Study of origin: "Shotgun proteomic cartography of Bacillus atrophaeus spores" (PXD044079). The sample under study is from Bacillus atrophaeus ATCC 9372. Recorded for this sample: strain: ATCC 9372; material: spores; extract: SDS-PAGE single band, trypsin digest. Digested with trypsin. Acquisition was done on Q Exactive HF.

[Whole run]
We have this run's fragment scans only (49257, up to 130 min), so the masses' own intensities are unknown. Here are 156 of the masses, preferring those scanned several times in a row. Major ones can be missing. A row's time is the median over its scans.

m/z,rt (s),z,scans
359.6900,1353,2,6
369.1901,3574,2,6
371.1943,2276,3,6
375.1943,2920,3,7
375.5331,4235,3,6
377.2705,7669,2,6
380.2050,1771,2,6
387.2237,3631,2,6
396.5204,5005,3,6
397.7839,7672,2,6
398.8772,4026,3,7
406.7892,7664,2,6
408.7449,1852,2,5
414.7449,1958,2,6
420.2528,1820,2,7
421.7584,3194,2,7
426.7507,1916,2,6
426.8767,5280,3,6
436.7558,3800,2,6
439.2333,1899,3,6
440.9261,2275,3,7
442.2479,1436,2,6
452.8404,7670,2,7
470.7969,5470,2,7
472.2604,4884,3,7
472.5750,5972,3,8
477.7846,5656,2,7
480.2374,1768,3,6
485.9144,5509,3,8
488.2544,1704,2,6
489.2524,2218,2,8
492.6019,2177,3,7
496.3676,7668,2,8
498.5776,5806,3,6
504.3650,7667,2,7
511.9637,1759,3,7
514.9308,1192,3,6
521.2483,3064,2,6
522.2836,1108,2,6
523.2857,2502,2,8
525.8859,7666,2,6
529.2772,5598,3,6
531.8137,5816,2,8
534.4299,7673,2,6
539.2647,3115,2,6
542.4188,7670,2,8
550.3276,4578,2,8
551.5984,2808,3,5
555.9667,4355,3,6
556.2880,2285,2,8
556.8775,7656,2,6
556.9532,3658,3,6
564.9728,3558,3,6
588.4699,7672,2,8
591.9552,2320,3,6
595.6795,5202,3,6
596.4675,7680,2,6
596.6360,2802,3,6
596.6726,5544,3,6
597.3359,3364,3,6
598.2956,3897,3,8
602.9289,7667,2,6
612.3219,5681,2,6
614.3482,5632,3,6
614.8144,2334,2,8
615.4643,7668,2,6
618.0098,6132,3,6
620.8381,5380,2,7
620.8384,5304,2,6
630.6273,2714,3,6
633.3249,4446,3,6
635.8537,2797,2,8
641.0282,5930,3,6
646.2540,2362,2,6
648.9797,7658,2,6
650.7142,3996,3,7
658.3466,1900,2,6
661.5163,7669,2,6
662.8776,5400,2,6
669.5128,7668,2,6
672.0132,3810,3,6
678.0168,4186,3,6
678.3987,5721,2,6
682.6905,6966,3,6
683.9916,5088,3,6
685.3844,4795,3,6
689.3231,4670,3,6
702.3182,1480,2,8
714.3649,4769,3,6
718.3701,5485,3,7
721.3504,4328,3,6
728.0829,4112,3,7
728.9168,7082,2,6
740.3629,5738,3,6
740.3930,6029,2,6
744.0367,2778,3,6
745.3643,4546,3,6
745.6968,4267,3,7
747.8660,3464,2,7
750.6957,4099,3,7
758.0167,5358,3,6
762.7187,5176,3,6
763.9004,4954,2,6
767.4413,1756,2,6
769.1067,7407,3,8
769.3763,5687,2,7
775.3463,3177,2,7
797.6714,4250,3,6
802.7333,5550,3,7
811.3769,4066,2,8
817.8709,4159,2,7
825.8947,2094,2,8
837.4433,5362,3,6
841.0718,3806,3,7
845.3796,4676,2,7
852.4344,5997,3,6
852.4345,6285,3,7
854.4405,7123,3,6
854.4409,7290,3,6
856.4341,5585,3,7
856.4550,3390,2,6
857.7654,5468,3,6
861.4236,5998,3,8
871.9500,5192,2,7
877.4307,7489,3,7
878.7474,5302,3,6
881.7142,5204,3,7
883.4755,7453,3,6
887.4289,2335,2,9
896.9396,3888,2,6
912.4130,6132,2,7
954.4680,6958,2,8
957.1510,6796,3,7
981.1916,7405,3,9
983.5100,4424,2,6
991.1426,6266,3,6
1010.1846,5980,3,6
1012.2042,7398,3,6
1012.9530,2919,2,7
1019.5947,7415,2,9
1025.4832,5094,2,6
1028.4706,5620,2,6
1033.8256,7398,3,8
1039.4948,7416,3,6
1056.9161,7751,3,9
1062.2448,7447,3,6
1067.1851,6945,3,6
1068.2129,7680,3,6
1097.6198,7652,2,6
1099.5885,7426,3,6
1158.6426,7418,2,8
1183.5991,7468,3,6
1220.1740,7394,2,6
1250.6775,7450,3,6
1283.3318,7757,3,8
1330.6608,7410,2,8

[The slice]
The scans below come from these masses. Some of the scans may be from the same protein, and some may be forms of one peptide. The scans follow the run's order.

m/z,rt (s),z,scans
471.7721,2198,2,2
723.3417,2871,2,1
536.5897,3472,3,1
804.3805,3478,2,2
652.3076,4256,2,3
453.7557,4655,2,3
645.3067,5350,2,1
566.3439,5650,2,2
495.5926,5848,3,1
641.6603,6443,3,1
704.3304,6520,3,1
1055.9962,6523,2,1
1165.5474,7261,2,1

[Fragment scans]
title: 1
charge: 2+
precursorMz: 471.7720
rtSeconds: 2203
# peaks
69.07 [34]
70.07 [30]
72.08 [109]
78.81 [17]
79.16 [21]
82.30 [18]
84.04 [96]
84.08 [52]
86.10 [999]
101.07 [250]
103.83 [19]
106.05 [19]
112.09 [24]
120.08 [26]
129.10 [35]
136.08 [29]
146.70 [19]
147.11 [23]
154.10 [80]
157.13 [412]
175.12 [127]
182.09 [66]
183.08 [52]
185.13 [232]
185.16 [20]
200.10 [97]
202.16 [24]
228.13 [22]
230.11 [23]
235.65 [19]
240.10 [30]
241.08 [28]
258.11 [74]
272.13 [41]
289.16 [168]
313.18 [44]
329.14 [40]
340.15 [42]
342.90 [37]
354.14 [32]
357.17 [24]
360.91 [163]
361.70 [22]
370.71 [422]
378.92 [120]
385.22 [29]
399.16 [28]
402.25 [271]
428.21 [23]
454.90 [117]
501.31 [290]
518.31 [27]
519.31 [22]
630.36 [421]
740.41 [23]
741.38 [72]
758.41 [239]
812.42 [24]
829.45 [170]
Peaks accounted for: {"175.12": "y1", "289.16": "y2", "402.25": "y3", "501.31": "y4", "630.36": "y5", "758.41": "y6", "829.45": "y7", "185.13": "b2", "313.18": "b3", "272.13": "y2-NH3", "385.22": "y3-NH3", "740.41": "y6-H2O", "741.38": "y6-NH3", "370.71": "y6-H2O++", "812.42": "y7-NH3", "157.13": "a2", "200.10": "internal-AQ", "230.11": "internal-QE-CO", "240.10": "internal-QE-H2O", "258.11": "internal-QE", "329.14": "internal-AQE", "357.17": "internal-QEV", "428.21": "internal-AQEV", "72.08": "imm V", "84.04": "imm E-H2O", "86.10": "imm L/I", "101.07": "imm Q", "112.09": "imm R-NH3"}
Peptide call: IAQEVINR - almost certain
Protein: Lipoprotein (BATR1942_00845, A0ABM5LTH2)

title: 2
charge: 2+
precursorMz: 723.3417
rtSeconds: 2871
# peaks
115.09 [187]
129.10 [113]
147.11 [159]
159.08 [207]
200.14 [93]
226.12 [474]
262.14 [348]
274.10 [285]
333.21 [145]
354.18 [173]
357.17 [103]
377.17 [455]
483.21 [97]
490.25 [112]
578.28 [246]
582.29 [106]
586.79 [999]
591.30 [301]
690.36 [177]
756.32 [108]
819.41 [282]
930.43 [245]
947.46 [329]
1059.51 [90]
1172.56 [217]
Peaks accounted for: {"147.11": "y1", "262.14": "y2", "377.17": "y3", "490.25": "y4", "591.30": "y5", "690.36": "y6", "819.41": "y7", "947.46": "y8", "1172.56": "y10", "586.79": "y10++", "159.08": "b2", "274.10": "b3", "756.32": "b7", "129.10": "y1-H2O", "930.43": "y8-NH3", "578.28": "y10-NH3++", "226.12": "internal-PQ", "354.18": "internal-PQQ", "582.29": "internal-PQQEV"}
Peptide call: TGDPQQEVTIDDK - almost certain
Protein: Lipoprotein (BATR1942_00845, A0ABM5LTH2)

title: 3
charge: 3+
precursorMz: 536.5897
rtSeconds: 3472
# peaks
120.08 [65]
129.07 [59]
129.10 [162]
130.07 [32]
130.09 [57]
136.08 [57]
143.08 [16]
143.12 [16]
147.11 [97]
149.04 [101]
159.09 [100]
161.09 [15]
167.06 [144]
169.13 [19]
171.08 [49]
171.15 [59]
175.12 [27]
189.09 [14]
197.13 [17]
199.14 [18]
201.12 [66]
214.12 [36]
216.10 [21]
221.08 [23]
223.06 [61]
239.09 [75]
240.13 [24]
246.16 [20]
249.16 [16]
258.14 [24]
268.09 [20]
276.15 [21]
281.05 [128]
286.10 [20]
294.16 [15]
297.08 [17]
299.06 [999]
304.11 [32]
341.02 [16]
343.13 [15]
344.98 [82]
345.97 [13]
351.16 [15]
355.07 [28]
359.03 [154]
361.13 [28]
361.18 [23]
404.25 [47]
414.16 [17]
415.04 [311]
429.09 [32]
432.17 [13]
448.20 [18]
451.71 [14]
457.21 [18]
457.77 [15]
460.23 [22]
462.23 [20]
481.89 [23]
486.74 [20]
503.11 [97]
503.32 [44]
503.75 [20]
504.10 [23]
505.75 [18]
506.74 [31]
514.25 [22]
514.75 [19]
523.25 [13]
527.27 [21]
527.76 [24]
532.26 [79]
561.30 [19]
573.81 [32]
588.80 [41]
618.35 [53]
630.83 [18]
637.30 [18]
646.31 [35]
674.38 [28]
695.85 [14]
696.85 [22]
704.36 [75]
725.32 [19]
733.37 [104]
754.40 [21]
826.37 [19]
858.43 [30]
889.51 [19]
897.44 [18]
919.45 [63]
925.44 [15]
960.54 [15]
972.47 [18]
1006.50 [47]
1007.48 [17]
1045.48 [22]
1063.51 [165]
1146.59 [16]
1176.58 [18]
Peaks accounted for: {"147.11": "y1", "276.15": "y2", "404.25": "y3", "503.32": "y4", "618.35": "y5", "733.37": "y6", "919.45": "y7", "460.23": "y7++", "503.75": "y8++", "1063.51": "y9", "532.26": "y9++", "1176.58": "y10", "588.80": "y10++", "646.31": "y11++", "129.07": "b2", "216.10": "b3", "432.17": "b5", "129.10": "y1-H2O", "130.09": "y1-NH3", "258.14": "y2-H2O", "451.71": "y7-NH3++", "1045.48": "y9-H2O", "523.25": "y9-H2O++", "637.30": "y11-H2O++", "414.16": "b5-H2O", "286.10": "internal-STD-H2O", "304.11": "internal-STD", "361.13": "internal-GSTD", "159.09": "imm W"}
Peptide call: AGSTDIGSWDDVKEK - almost certain
Protein: Lipoprotein (BATR1942_00845, A0ABM5LTH2)

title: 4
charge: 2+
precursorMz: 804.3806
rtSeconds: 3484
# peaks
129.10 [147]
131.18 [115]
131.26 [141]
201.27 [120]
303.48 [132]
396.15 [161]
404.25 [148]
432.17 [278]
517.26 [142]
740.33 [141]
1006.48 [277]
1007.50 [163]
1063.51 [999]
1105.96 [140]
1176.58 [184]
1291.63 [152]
Same neutral mass as scan 3, at another charge and at about the same time. Recurring here: that scan's b5, y3, y9 and y10.
Peaks accounted for: {"404.25": "y3", "1006.48": "y8", "1063.51": "y9", "1176.58": "y10", "1291.63": "y11", "432.17": "b5", "129.10": "y1-H2O"}
Peptide call: AGSTDIGSWDDVKEK - highly likely
Protein: Lipoprotein (BATR1942_00845, A0ABM5LTH2)

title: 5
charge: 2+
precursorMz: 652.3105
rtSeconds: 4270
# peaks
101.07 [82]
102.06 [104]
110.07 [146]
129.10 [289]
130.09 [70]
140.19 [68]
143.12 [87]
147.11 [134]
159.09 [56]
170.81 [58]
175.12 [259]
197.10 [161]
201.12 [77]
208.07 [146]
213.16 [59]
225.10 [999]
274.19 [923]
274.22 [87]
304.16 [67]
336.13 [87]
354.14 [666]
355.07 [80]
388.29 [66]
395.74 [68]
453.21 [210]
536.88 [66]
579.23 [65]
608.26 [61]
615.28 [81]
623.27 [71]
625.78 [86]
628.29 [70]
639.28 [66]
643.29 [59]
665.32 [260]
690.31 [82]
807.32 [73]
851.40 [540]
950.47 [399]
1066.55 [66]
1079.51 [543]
Peaks accounted for: {"175.12": "y1", "274.19": "y2", "665.32": "y5", "851.40": "y6", "950.47": "y7", "1079.51": "y8", "225.10": "b2", "354.14": "b3", "453.21": "b4", "639.28": "b5", "336.13": "b3-H2O", "197.10": "a2", "102.06": "imm E", "110.07": "imm H", "159.09": "imm W"}
Peptide call: SHEVWFEDVR - highly likely
Protein: Spore cortex lytic enzyme (BATR1942_00375, A0ABN3Z4V8)

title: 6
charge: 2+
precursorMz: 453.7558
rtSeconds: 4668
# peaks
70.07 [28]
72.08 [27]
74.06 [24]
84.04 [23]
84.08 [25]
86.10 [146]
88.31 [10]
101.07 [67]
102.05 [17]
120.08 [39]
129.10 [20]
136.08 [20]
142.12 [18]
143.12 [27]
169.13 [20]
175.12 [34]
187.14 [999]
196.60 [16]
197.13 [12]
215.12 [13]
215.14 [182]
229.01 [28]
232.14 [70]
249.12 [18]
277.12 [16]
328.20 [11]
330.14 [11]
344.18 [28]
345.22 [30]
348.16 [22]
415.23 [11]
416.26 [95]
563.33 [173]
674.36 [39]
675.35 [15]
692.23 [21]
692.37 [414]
Peaks accounted for: {"175.12": "y1", "232.14": "y2", "345.22": "y3", "416.26": "y4", "563.33": "y5", "692.37": "y6", "215.14": "b2", "344.18": "b3", "215.12": "y2-NH3", "328.20": "y3-NH3", "674.36": "y6-H2O", "197.13": "b2-H2O", "74.06": "a1", "187.14": "a2", "249.12": "internal-EF-CO", "277.12": "internal-EF", "348.16": "internal-EFA", "84.04": "imm E-H2O", "86.10": "imm L/I", "102.05": "imm E", "120.08": "imm F"}
Peptide call: TIEFAIGR - almost certain
Protein: Spore cortex lytic enzyme (BATR1942_00375, A0ABN3Z4V8)

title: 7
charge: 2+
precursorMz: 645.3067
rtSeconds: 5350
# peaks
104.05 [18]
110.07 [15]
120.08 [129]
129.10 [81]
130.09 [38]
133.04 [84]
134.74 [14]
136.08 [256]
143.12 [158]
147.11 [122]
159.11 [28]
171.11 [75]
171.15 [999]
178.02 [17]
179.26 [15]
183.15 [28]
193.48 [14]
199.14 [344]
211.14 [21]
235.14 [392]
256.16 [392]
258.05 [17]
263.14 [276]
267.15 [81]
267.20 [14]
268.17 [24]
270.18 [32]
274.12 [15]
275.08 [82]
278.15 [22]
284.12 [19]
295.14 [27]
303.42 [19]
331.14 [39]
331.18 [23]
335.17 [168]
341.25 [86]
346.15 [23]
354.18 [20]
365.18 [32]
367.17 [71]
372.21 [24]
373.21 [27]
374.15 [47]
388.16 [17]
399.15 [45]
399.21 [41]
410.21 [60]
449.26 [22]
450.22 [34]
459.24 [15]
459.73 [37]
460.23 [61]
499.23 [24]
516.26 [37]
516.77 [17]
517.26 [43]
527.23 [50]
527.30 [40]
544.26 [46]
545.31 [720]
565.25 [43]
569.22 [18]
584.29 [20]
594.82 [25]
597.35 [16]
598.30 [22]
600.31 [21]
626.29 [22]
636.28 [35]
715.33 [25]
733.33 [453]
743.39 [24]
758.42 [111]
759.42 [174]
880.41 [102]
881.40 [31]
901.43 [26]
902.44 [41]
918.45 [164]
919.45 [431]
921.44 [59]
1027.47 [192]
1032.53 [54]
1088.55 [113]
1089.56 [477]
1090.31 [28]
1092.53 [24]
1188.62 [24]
Peaks accounted for: {"147.11": "y1", "450.22": "y4", "565.25": "y5", "636.28": "y6", "733.33": "y7", "367.17": "y7++", "880.41": "y8", "1027.47": "y9", "263.14": "b2", "410.21": "b3", "129.10": "y1-H2O", "130.09": "y1-NH3", "274.12": "y5-H2O++", "715.33": "y7-H2O", "235.14": "a2", "284.12": "internal-PAD", "399.15": "internal-PADD", "120.08": "imm F", "136.08": "imm Y"}
Peptide call: YVFFPADDSTK - almost certain
Protein: Lipoprotein (BATR1942_00845, A0ABM5LTH2)
Another precursor seems to contribute: VVGLC[+57.0215]NVPIGMK (2+, m/z 643.85): b2 199.14, b3 256.16, y2 278.15, y3 335.17, y5 545.31, y7 758.42, y8 918.45, y10 1088.55

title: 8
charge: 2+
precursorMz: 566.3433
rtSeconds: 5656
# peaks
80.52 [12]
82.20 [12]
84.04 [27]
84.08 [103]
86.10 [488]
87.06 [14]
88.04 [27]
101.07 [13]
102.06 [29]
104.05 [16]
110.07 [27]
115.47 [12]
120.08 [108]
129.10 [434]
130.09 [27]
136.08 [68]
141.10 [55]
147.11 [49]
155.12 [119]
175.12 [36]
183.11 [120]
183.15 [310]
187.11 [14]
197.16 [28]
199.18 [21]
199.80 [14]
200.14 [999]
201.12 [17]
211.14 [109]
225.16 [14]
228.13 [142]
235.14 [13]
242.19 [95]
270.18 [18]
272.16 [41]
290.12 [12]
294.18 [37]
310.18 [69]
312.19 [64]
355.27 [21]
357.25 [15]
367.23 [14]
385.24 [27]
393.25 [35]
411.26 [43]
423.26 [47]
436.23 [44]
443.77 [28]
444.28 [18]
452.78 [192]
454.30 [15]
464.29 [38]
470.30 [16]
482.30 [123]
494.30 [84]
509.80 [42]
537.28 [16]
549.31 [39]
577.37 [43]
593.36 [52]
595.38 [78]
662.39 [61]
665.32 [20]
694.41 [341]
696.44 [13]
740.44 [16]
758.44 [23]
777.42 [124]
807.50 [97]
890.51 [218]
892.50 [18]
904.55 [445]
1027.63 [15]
Peaks accounted for: {"147.11": "y1", "310.18": "y2", "423.26": "y3", "494.30": "y4", "593.36": "y5", "694.41": "y6", "807.50": "y7", "904.55": "y8", "452.78": "y8++", "228.13": "b2", "129.10": "y1-H2O", "130.09": "y1-NH3", "443.77": "y8-H2O++", "87.06": "a1", "200.14": "a2", "183.11": "internal-TV-H2O", "183.15": "internal-IP-CO", "201.12": "internal-TV", "211.14": "internal-IP", "272.16": "internal-TVA", "294.18": "internal-PIT-H2O", "312.19": "internal-PIT", "385.24": "internal-ITVA", "411.26": "internal-PITV", "482.30": "internal-PITVA", "595.38": "internal-PITVAL", "84.08": "imm K-NH3", "86.10": "imm L/I", "136.08": "imm Y"}
Peptide call: NIPITVALYK - almost certain
Protein: Lipoprotein (BATR1942_00845, A0ABM5LTH2)

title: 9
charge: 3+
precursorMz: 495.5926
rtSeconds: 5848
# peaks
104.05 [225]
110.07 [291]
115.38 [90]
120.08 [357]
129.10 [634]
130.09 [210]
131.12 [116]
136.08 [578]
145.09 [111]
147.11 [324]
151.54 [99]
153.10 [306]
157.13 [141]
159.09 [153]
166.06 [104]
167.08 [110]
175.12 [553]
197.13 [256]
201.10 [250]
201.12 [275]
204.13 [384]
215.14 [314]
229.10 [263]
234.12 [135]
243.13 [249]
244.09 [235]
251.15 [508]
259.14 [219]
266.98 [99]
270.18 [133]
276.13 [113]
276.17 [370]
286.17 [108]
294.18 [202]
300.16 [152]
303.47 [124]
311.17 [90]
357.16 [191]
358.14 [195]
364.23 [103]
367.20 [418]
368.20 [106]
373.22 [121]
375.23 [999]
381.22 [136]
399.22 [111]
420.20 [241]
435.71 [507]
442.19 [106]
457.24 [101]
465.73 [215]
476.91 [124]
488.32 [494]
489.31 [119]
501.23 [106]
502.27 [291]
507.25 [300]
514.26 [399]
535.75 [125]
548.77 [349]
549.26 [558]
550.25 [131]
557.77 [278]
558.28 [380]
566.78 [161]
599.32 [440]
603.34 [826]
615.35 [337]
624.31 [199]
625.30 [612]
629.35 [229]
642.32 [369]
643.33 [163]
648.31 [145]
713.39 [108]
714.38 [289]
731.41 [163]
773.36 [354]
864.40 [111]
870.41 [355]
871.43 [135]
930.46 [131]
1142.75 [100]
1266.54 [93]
Peaks accounted for: {"147.11": "y1", "204.13": "y2", "367.20": "y3", "514.26": "y4", "642.32": "y5", "773.36": "y6", "870.41": "y7", "435.71": "y7++", "373.22": "b3", "502.27": "b4", "615.35": "b5", "129.10": "y1-H2O", "130.09": "y1-NH3", "625.30": "y5-NH3", "357.16": "internal-PMQ", "104.05": "imm M", "120.08": "imm F", "136.08": "imm Y"}
Peptide call: MKIEIPMQFYGK - almost certain
Protein: Lipoprotein (BATR1942_00845, A0ABM5LTH2)

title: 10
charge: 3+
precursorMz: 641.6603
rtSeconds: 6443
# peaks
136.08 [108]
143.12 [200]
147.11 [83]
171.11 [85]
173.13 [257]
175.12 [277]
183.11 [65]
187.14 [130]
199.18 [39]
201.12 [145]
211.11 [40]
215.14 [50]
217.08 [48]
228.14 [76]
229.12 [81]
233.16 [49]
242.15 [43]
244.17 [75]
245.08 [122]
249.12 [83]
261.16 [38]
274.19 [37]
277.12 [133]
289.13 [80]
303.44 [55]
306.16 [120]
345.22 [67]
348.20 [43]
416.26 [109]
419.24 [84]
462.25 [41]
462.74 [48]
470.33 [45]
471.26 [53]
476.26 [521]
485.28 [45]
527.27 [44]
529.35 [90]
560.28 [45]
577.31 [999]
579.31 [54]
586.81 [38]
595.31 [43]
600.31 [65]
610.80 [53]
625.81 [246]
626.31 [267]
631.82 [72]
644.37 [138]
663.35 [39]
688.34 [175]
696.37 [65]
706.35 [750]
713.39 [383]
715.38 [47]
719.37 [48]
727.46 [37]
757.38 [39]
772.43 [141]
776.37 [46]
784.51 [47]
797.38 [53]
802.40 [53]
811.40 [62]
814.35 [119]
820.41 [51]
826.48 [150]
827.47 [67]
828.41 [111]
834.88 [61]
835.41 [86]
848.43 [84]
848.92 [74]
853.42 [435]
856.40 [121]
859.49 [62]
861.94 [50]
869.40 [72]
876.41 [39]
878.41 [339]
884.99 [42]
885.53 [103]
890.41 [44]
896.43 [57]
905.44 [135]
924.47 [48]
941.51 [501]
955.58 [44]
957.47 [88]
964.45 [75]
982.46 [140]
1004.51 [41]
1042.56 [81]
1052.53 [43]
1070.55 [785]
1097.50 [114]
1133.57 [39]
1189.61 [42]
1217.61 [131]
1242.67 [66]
Peaks accounted for: {"175.12": "y1", "306.16": "y2", "419.24": "y3", "476.26": "y4", "577.31": "y5", "706.35": "y6", "853.42": "y7", "982.46": "y8", "1097.50": "y9", "848.43": "y14++", "905.44": "y15++", "228.14": "b2", "485.28": "b4", "713.39": "b6", "826.48": "b7", "941.51": "b8", "471.26": "b8++", "1070.55": "b9", "1217.61": "b10", "289.13": "y2-NH3", "560.28": "y5-NH3", "688.34": "y6-H2O", "835.41": "y7-H2O", "964.45": "y8-H2O", "896.43": "y15-H2O++", "211.11": "b2-NH3", "696.37": "b6-NH3", "924.47": "b8-NH3", "462.25": "b8-H2O++", "462.74": "b8-NH3++", "1052.53": "b9-H2O", "527.27": "b9-NH3++", "600.31": "b10-H2O++", "1042.56": "a9", "143.12": "internal-GL-CO", "171.11": "internal-GL", "201.12": "internal-LD-CO", "217.08": "internal-DE-CO", "229.12": "internal-LD", "245.08": "internal-DE", "249.12": "internal-EF-CO", "277.12": "internal-EF"}
Peptide call: LNTRLDIDEFETGLMR - almost certain
Protein: Lipoprotein (BATR1942_00845, A0ABM5LTH2)

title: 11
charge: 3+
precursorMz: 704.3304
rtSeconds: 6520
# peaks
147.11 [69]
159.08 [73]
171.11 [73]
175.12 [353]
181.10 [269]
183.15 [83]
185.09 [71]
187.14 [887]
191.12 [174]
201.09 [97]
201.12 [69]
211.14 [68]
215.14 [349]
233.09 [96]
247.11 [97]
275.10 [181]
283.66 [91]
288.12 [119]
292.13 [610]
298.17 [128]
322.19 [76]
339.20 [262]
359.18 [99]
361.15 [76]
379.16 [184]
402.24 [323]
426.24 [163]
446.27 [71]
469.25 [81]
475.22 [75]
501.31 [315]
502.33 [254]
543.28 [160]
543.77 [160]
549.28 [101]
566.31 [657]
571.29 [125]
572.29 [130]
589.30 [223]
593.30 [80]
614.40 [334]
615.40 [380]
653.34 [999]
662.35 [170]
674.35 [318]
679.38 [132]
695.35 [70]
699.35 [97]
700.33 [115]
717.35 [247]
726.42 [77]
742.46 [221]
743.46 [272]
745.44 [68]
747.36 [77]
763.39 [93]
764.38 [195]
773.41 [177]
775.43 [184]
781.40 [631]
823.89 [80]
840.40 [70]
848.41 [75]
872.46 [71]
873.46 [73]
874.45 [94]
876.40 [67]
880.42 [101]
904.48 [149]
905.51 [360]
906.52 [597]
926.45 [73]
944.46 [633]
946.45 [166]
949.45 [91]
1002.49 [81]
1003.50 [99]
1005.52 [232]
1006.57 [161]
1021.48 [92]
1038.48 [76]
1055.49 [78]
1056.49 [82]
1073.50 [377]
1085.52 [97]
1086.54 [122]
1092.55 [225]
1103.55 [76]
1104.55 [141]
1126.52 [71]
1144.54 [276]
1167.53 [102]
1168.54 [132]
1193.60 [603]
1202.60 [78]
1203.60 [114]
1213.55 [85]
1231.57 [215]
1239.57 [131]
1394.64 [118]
Peaks accounted for: {"175.12": "y1", "322.19": "y2", "469.25": "y3", "566.31": "y4", "283.66": "y4++", "653.34": "y5", "781.40": "y6", "944.46": "y7", "1073.50": "y8", "1144.54": "y9", "1231.57": "y10", "1394.64": "y11", "292.13": "b2", "379.16": "b3", "589.30": "b5", "717.35": "b6", "880.42": "b7", "1038.48": "b9", "1167.53": "b10", "549.28": "y4-NH3", "763.39": "y6-H2O", "926.45": "y7-H2O", "1055.49": "y8-H2O", "1213.55": "y10-H2O", "275.10": "b2-NH3", "361.15": "b3-H2O", "571.29": "b5-H2O", "699.35": "b6-H2O", "700.33": "b6-NH3", "288.12": "internal-SAE", "298.17": "internal-SPI", "339.20": "internal-PIQ", "426.24": "internal-QSPI", "1056.49": "y8-H2O 13C", "1168.54": "b10 13C"}
Peptide call: YQSPIQYSAEYQSPFFR - highly likely
Protein: Spore cortex lytic enzyme (BATR1942_00375, A0ABN3Z4V8)

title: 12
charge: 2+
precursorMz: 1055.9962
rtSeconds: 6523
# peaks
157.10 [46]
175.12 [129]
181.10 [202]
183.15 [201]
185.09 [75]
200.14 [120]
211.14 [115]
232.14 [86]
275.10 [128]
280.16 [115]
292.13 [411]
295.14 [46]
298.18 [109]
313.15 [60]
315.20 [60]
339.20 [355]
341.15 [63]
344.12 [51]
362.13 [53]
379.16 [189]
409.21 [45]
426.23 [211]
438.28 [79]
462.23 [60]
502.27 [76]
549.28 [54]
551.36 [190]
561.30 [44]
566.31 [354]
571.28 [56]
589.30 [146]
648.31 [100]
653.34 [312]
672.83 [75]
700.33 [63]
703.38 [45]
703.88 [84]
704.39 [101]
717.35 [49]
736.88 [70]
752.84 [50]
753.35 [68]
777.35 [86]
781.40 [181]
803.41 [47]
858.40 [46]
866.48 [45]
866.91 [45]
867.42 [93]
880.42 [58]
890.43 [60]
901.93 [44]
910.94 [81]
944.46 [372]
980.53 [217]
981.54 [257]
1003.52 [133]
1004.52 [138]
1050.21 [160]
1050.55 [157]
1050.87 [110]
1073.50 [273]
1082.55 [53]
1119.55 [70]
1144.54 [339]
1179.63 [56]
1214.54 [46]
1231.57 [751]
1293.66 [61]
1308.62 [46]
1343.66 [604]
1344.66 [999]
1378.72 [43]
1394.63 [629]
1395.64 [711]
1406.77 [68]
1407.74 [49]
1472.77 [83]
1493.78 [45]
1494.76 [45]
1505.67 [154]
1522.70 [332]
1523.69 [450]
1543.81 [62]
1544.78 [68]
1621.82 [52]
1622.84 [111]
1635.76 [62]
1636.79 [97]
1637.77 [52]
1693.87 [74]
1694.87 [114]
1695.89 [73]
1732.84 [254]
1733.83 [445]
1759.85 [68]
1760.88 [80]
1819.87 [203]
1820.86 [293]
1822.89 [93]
The same neutral mass as scan 11, in a different charge state and at about the same time. Shared peaks include that scan's y4, y5, y6, y7, y8, y9, y10 and y11.
Peaks accounted for: {"175.12": "y1", "566.31": "y4", "653.34": "y5", "781.40": "y6", "944.46": "y7", "1073.50": "y8", "1144.54": "y9", "1231.57": "y10", "1394.63": "y11", "1522.70": "y12", "1635.76": "y13", "1732.84": "y14", "866.91": "y14++", "1819.87": "y15", "292.13": "b2", "379.16": "b3", "589.30": "b5", "717.35": "b6", "880.42": "b7", "549.28": "y4-NH3", "1214.54": "y10-NH3", "1505.67": "y12-NH3", "752.84": "y12-H2O++", "858.40": "y14-NH3++", "901.93": "y15-NH3++", "275.10": "b2-NH3", "362.13": "b3-NH3", "571.28": "b5-H2O", "700.33": "b6-NH3", "561.30": "a5", "280.16": "internal-SPI-H2O", "295.14": "internal-QSP-H2O", "298.18": "internal-SPI", "313.15": "internal-QSP", "339.20": "internal-PIQ", "426.23": "internal-QSPI", "502.27": "internal-PIQY", "753.35": "y12-H2O++ 13C", "867.42": "y14++ 13C", "1395.64": "y11 13C", "1523.69": "y12 13C", "1733.83": "y14 13C", "1820.86": "y15 13C"}
Peptide call: YQSPIQYSAEYQSPFFR - almost certain
Protein: Spore cortex lytic enzyme (BATR1942_00375, A0ABN3Z4V8)
Another precursor seems to contribute: RPAILPMSNPTNLSEAKPQDLIEWTEGR (3+, m/z 1055.21): y2 232.14, b4 438.28, y4 462.23, b5 551.36, y5 648.31, y6 777.35, y7 890.43, b9 980.53, y8 1003.52, y11 1343.66

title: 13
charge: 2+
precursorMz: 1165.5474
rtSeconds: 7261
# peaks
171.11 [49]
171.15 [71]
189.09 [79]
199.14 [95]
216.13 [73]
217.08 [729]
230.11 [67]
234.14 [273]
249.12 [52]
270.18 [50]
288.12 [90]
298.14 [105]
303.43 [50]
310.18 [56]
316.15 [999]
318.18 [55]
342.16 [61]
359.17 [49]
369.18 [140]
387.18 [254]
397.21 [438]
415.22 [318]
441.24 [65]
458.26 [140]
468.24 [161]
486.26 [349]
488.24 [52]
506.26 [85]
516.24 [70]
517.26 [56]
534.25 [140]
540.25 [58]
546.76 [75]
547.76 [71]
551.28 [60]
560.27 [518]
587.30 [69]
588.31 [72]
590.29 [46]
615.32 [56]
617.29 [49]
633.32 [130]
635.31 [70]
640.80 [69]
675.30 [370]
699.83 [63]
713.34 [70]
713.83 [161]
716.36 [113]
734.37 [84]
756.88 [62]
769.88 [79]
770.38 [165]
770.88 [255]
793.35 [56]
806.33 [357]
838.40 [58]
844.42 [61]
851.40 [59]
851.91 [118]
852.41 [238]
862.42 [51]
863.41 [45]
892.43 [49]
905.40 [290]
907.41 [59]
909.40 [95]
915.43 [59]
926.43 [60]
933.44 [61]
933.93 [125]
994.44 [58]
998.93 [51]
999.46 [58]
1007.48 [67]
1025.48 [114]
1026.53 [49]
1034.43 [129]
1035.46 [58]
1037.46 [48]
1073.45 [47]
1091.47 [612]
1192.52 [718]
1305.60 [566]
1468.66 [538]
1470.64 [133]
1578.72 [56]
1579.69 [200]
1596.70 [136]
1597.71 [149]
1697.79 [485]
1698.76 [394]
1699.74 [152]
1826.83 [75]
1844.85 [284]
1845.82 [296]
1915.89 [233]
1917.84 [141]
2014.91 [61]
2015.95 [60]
Peaks accounted for: {"234.14": "y2", "397.21": "y3", "560.27": "y4", "675.30": "y5", "806.33": "y6", "905.40": "y7", "1091.47": "y9", "1192.52": "y10", "1305.60": "y11", "1468.66": "y12", "1697.79": "y14", "1844.85": "y15", "1915.89": "y16", "217.08": "b2", "316.15": "b3", "415.22": "b4", "486.26": "b5", "633.32": "b6", "734.37": "b7", "862.42": "b8", "1025.48": "b9", "216.13": "y2-H2O", "1073.45": "y9-H2O", "1578.72": "y13-H2O", "1579.69": "y13-NH3", "1826.83": "y15-H2O", "999.46": "y17-NH3++", "298.14": "b3-H2O", "468.24": "b5-H2O", "615.32": "b6-H2O", "716.36": "b7-H2O", "844.42": "b8-H2O", "1007.48": "b9-H2O", "189.09": "a2", "458.26": "a5", "171.11": "internal-VA", "171.15": "internal-VV-CO", "199.14": "internal-VV", "230.11": "internal-TQ", "249.12": "internal-FT", "270.18": "internal-VVA", "288.12": "internal-TGE", "318.18": "internal-VAF", "506.26": "internal-TQYL", "540.25": "internal-FTQY"}
Peptide call: SEVVAFTQYLTGEVMDYYSK - almost certain
Protein: Lipoprotein (BATR1942_00845, A0ABM5LTH2)

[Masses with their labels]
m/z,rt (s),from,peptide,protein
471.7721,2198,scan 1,IAQEVINR,Lipoprotein (A0ABM5LTH2)
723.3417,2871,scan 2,TGDPQQEVTIDDK,Lipoprotein (A0ABM5LTH2)
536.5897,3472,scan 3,AGSTDIGSWDDVKEK,Lipoprotein (A0ABM5LTH2)
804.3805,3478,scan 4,AGSTDIGSWDDVKEK,Lipoprotein (A0ABM5LTH2)
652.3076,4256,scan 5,SHEVWFEDVR,Spore cortex lytic enzyme (A0ABN3Z4V8)
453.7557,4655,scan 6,TIEFAIGR,Spore cortex lytic enzyme (A0ABN3Z4V8)
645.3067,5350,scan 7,YVFFPADDSTK,Lipoprotein (A0ABM5LTH2)
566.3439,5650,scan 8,NIPITVALYK,Lipoprotein (A0ABM5LTH2)
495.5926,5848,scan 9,MKIEIPMQFYGK,Lipoprotein (A0ABM5LTH2)
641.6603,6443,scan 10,LNTRLDIDEFETGLMR,Lipoprotein (A0ABM5LTH2)
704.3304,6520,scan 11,YQSPIQYSAEYQSPFFR,Spore cortex lytic enzyme (A0ABN3Z4V8)
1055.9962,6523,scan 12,YQSPIQYSAEYQSPFFR,Spore cortex lytic enzyme (A0ABN3Z4V8)
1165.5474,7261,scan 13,SEVVAFTQYLTGEVMDYYSK,Lipoprotein (A0ABM5LTH2)

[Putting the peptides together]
- Scans 1, 2, 3, 4, 7, 8, 9, 10 and 13: 8 peptides of Lipoprotein (BATR1942_00845, A0ABM5LTH2). These scans cover residues 74-89, 200-212, 221-228, 237-246, 266-291 and 332-363 of its 397 residues.
- Scans 5, 6, 11 and 12: 3 peptides of Spore cortex lytic enzyme (BATR1942_00375, A0ABN3Z4V8). These scans cover residues 297-304, 346-362 and 370-379 of its 421 residues.